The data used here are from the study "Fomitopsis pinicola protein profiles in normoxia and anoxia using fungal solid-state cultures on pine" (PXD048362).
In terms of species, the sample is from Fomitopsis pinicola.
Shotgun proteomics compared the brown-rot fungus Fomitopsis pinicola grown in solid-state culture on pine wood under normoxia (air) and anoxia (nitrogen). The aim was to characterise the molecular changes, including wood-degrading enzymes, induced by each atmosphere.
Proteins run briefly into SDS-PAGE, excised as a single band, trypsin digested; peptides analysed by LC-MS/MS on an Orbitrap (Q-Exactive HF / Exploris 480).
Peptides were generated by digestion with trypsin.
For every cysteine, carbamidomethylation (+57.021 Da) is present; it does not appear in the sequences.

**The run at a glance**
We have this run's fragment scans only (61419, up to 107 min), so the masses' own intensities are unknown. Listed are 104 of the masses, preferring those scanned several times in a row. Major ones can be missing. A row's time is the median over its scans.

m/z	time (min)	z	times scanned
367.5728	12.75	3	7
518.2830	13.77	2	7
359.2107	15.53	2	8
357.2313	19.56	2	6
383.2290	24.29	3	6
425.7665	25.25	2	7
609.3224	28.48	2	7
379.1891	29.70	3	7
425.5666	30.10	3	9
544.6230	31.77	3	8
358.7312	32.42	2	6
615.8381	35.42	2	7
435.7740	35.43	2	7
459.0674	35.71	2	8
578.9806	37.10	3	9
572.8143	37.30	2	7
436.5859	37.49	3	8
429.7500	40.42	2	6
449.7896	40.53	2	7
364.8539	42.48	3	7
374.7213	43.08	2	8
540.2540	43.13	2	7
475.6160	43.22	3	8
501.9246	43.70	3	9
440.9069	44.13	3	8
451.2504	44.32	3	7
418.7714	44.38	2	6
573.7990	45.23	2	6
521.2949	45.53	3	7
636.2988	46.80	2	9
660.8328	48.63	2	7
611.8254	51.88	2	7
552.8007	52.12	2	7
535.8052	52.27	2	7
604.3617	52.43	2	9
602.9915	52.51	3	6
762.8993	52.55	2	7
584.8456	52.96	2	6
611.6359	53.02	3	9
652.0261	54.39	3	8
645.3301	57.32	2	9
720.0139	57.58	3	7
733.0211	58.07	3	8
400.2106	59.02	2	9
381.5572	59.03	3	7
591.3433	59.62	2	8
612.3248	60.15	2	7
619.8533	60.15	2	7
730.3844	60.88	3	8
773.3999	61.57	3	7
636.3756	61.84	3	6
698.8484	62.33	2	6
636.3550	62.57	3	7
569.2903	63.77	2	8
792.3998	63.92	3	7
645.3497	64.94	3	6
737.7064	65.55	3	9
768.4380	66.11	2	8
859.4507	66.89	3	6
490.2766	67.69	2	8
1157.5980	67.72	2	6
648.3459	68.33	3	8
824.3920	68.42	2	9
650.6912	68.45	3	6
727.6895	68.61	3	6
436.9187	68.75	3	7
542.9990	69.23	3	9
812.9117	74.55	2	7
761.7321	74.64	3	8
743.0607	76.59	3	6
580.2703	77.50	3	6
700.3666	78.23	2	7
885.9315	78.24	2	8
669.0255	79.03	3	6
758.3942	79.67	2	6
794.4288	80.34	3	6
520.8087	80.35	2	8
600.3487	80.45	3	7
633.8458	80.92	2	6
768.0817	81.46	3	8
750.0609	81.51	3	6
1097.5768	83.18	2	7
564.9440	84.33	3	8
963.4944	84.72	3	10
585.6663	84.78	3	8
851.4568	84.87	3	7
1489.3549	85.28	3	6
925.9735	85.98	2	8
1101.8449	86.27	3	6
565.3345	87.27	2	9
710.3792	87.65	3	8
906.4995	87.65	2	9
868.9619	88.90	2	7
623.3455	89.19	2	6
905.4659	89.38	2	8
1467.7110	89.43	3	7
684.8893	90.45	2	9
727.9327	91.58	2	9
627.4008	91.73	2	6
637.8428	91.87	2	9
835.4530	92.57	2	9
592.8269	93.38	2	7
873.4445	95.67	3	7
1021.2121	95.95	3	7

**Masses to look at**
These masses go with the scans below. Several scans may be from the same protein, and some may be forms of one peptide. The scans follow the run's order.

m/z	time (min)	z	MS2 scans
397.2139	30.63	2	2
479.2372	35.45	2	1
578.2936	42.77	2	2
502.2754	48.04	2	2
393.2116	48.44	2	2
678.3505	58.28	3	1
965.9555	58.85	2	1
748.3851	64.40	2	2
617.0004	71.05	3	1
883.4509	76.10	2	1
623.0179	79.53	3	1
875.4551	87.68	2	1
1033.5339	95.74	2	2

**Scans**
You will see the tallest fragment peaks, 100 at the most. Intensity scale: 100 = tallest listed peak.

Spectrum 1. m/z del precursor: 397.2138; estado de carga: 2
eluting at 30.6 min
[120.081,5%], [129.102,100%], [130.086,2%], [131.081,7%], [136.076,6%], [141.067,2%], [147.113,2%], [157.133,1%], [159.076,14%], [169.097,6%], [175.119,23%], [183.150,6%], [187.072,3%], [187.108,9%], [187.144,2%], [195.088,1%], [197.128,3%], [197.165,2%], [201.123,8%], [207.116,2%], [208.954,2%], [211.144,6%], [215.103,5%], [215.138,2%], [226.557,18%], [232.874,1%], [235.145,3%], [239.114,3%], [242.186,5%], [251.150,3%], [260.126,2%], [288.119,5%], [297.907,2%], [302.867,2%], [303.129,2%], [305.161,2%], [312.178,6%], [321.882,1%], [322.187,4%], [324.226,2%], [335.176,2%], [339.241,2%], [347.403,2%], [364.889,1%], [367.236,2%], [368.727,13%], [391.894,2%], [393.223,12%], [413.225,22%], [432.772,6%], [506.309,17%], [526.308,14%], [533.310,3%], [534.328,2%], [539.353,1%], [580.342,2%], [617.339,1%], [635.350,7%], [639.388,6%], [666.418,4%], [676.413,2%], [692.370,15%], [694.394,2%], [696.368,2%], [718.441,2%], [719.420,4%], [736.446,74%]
Assignments:
  120.081 immonium F
  131.081 a(2)
  141.067 b(2)-H2O
  159.076 b(2)
  175.119 y(1)
  260.126 a(3)
  288.119 b(3)
  305.161 y(2)-NH3
  322.187 y(2)
  393.223 y(3)
  506.309 y(4)
  617.339 y(5)-H2O
  635.350 y(5)
  692.370 y(6)
Peptide: TGELAFR
Probability correct: 99%
Probable second peptide in the scan: VDLKPLITHR, charge 3, m/z 397.91; its peaks: b(2) 215.103, y(2) 312.178, y(3) 413.225, y(4) 526.308, b(6) 666.418, y(6) 736.446

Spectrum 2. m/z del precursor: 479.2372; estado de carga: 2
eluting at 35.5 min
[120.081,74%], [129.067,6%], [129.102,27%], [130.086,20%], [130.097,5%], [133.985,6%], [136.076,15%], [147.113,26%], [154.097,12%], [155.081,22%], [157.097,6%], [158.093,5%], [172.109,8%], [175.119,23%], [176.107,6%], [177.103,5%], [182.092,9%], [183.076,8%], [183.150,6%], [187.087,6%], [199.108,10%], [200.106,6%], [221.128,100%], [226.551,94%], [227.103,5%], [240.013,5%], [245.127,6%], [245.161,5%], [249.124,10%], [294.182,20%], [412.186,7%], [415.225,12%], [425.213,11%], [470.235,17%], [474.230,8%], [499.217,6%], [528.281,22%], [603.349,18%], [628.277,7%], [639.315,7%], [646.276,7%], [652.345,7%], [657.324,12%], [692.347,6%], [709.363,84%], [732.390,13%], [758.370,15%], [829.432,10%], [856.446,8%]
Assignments:
  120.081 immonium F
  129.102 y(1)-H2O
  130.086 y(1)-NH3
  147.113 y(1)
  172.109 a(2)
  182.092 b(2)-H2O
  183.076 b(2)-NH3
  294.182 y(2)
  412.186 b(4)-H2O
  470.235 parent-H2O^2
  499.217 b(5)-H2O
  528.281 y(4)
  639.315 y(5)-H2O
  646.276 b(6)-H2O
  657.324 y(5)
  758.370 y(6)
Peptide: QATESFFK
Probability correct: 99%

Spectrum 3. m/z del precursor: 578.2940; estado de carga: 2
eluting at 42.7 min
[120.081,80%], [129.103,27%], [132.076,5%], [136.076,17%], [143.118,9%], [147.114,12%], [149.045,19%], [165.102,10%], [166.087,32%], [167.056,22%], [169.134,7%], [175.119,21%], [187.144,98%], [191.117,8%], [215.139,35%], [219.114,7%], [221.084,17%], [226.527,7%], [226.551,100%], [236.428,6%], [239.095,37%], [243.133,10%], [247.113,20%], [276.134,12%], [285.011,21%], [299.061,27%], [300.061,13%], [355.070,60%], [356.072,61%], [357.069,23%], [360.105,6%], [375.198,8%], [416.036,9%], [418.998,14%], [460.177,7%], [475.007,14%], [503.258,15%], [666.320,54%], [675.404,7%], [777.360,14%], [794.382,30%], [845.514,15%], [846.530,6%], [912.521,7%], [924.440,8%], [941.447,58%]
Assignments:
  120.081 immonium F
  136.076 immonium Y
  175.119 y(1)
  187.144 a(2)
  215.139 b(2)
  375.198 y(3)
  503.258 y(4)
  666.320 y(5)
  777.360 y(6)-NH3
  794.382 y(6)
  941.447 y(7)
Peptide: TLFQYQAER
Probability correct: 99%

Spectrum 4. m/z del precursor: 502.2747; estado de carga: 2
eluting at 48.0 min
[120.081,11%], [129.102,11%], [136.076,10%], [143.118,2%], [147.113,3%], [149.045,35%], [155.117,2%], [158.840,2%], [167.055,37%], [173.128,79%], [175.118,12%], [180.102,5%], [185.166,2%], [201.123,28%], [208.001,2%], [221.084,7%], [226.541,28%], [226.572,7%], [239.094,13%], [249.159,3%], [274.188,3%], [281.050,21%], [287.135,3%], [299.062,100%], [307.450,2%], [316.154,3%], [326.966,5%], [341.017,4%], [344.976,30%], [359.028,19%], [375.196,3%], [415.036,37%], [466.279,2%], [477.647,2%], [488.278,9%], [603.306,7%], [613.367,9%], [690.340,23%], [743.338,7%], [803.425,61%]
Assignments:
  173.128 a(2)
  175.118 y(1)
  201.123 b(2)
  287.135 y(2)-NH3
  375.196 y(3)
  488.278 y(4)
  603.306 y(5)
  690.340 y(6)
  803.425 y(7)
Peptide: TVLSDLAER
Probability correct: 99%

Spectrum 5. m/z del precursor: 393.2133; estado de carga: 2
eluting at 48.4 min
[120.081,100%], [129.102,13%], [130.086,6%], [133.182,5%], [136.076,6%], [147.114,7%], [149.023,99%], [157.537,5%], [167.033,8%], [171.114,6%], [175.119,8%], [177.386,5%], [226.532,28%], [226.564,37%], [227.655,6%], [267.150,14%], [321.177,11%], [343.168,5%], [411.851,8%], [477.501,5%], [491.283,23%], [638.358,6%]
Assignments:
  120.081 immonium F
  129.102 y(1)-H2O
  130.086 y(1)-NH3
  147.114 y(1)
  171.114 GL internal
  267.150 a(2)
  321.177 y(3)
  491.283 y(5)
  638.358 y(6)
Peptide: FFGLSSK
Probability correct: 95%

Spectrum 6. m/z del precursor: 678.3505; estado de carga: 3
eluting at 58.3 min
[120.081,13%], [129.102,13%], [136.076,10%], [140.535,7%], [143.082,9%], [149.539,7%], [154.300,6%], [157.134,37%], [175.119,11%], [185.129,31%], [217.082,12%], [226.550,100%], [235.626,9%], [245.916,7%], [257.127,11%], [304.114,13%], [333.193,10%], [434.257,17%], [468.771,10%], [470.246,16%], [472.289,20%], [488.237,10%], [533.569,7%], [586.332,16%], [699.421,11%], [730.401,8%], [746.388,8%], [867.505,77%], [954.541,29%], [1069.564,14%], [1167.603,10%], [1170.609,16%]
Assignments:
  120.081 immonium F
  136.076 immonium Y
  143.082 b(2)
  175.119 y(1)
  235.626 y(4)^2
  257.127 b(3)
  333.193 y(3)
  470.246 y(4)
  730.401 y(6)
Peptide: AANIVNHFYTTAFLHGTR
Probability correct: 90%
Probable second peptide in the scan: ALTDSPALNPLSR, charge 2, m/z 677.87; its peaks: b(2) 185.129, y(4) 472.289, b(5) 488.237, y(5) 586.332, y(8) 867.505, y(9) 954.541, y(10) 1069.564, y(11) 1170.609

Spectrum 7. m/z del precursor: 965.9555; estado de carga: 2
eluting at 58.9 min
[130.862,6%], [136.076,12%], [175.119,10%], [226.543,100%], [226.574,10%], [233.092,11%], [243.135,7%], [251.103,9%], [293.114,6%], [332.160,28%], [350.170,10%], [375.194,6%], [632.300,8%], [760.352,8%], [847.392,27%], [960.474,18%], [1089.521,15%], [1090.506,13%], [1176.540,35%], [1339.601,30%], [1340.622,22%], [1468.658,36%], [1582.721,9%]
Assignments:
  136.076 immonium Y
  175.119 y(1)
  233.092 b(2)-H2O
  243.135 IE internal
  251.103 b(2)
  293.114 EY internal
  332.160 b(3)-H2O
  350.170 b(3)
  375.194 y(3)
  632.300 y(5)
  760.352 y(6)
  847.392 y(7)
  960.474 y(8)
  1089.521 y(9)
  1176.540 y(10)
  1339.601 y(11)
  1468.658 y(12)
Peptide: YSVIEYSEISQEQAER
Probability correct: 99%

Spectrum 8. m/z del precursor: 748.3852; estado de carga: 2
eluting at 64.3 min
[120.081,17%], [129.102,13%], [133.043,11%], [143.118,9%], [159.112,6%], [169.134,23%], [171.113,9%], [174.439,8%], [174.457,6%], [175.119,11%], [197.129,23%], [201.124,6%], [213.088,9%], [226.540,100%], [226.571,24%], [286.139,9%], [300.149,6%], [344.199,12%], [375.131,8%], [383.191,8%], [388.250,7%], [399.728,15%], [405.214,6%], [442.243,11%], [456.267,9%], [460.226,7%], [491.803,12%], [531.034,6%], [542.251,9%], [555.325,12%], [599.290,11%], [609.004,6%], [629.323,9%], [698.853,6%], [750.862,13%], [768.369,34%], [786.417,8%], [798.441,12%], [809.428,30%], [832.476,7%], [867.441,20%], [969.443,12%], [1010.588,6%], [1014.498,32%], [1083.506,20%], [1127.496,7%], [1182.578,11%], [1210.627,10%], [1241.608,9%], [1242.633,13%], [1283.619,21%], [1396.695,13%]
Assignments:
  120.081 immonium F
  129.102 y(1)-H2O
  133.043 immonium C(cam)
  143.118 a(2)
  171.113 b(2)
  286.139 b(3)
  344.199 PVF internal
  383.191 b(4)
  388.250 y(3)
  629.323 b(6)
  698.853 y(12)^2
  768.369 y(6)
  867.441 y(7)
  1014.498 y(8)
  1210.627 y(10)
  1396.695 y(12)
Peptide: VADPVFVGYCIQK
Probability correct: 99%

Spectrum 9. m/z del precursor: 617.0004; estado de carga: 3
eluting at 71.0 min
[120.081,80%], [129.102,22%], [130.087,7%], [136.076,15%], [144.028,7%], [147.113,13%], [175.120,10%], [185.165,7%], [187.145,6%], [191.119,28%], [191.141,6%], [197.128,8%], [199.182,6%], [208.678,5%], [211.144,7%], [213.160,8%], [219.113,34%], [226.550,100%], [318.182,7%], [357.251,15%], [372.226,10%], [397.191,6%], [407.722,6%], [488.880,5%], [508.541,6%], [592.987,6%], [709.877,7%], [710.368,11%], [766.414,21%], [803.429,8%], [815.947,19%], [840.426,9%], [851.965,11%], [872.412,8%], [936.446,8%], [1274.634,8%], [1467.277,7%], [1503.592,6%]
Assignments:
  120.081 immonium F
  129.102 y(1)-H2O
  130.087 y(1)-NH3
  147.113 y(1)
  185.165 VL-CO internal
  191.119 a(2)
  211.144 PL internal
  213.160 VL internal
  219.113 b(2)
  318.182 b(3)
  357.251 y(3)
  709.877 y(12)^2
  766.414 y(13)^2
  815.947 y(14)^2
Peptide: FAVLEVARNEEFSPLK
Probability correct: 90%

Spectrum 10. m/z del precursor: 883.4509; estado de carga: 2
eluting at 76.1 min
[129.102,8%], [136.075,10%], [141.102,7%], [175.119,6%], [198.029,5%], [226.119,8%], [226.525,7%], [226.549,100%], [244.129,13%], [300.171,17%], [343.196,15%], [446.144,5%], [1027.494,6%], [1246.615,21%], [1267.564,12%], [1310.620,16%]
Assignments:
  136.075 immonium Y
  175.119 y(1)
  226.119 b(3)-H2O
  244.129 b(3)
  343.196 b(4)
  1027.494 y(9)
  1246.615 y(11)-CH4SO
  1310.620 y(11)
Peptide: GSVVIPWYVM[Oxidation]TSGPTR
Probability correct: 90%

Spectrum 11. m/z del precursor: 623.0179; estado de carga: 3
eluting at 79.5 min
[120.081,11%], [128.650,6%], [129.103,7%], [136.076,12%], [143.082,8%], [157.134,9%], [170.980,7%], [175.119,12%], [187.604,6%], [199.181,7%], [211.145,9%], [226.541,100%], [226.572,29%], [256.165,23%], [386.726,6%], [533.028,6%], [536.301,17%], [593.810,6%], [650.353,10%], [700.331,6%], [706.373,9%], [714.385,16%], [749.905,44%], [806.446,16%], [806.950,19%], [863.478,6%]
Assignments:
  143.082 b(2)
  175.119 y(1)
  256.165 b(3)
  386.726 y(6)^2
  536.301 y(9)^2
  593.810 y(10)^2
  650.353 y(11)^2
  714.385 y(12)^2
  749.905 y(13)^2
  806.446 y(14)^2
  806.950 y(14)^2 13C
Peptide: AALLAQLDALDIDRVNR
Probability correct: 99%

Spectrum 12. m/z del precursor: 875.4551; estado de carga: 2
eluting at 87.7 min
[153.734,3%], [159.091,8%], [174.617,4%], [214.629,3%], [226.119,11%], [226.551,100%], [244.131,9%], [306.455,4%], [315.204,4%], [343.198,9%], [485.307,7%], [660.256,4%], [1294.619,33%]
Against scan 10, the neutral mass is about 15.99 Da lighter. The peaks in common include that scan's b(3) and b(4). Moved by the same mass: that scan's y(11) to 1294.619.
Assignments:
  159.091 immonium W
  226.119 b(3)-H2O
  244.131 b(3)
  315.204 a(4)
  343.198 b(4)
  1294.619 y(11)
Peptide: GSVVIPWYVMTSGPTR
Probability correct: 60%

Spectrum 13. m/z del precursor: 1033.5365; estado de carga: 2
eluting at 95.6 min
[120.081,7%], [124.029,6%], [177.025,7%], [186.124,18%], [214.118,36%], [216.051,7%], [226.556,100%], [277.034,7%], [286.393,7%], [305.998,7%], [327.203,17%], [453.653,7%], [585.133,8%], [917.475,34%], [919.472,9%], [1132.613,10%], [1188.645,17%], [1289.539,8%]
Assignments:
  120.081 immonium F
  186.124 a(2)
  214.118 b(2)
  327.203 b(3)
  917.475 y(8)
  1188.645 y(11)
Peptide: NVIFFEQGTLPCLTLEGK
Probability correct: 60%

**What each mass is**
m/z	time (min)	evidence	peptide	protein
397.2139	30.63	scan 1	TGELAFR	UDP-N-acetylglucosamine diphosphorylase (S8DVN1)
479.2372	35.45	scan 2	QATESFFK	UDP-N-acetylglucosamine diphosphorylase (S8DVN1)
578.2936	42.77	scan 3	TLFQYQAER	UDP-N-acetylglucosamine diphosphorylase (S8DVN1)
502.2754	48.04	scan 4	TVLSDLAER	UDP-N-acetylglucosamine diphosphorylase (S8DVN1)
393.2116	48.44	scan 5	FFGLSSK	UDP-N-acetylglucosamine diphosphorylase (S8DVN1)
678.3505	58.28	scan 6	AANIVNHFYTTAFLHGTR	UDP-N-acetylglucosamine diphosphorylase (S8DVN1)
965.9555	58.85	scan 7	YSVIEYSEISQEQAER	UDP-N-acetylglucosamine diphosphorylase (S8DVN1)
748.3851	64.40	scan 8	VADPVFVGYCIQK	UDP-N-acetylglucosamine diphosphorylase (S8DVN1)
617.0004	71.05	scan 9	FAVLEVARNEEFSPLK	UDP-N-acetylglucosamine diphosphorylase (S8DVN1)
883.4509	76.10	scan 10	GSVVIPWYVM[Oxidation]TSGPTR	UDP-N-acetylglucosamine diphosphorylase (S8DVN1)
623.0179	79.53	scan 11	AALLAQLDALDIDRVNR	UDP-N-acetylglucosamine diphosphorylase (S8DVN1)
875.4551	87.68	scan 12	GSVVIPWYVMTSGPTR (uncertain)	UDP-N-acetylglucosamine diphosphorylase (S8DVN1), if the peptide is right
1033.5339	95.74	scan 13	NVIFFEQGTLPCLTLEGK (uncertain)	UDP-N-acetylglucosamine diphosphorylase (S8DVN1), if the peptide is right

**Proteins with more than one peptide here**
- Scans 1, 2, 3, 4, 5, 6, 7, 8, 9, 10 and 11: 11 peptides of UDP-N-acetylglucosamine diphosphorylase (FOMPIDRAFT_1150677, S8DVN1, Fomitopsis schrenkii). These scans cover residues 31-47, 133-141, 158-181, 185-191, 243-251, 268-280, 308-323, 328-352 and 401-416 of its 491 residues. Scans 12 and 13 may belong here too.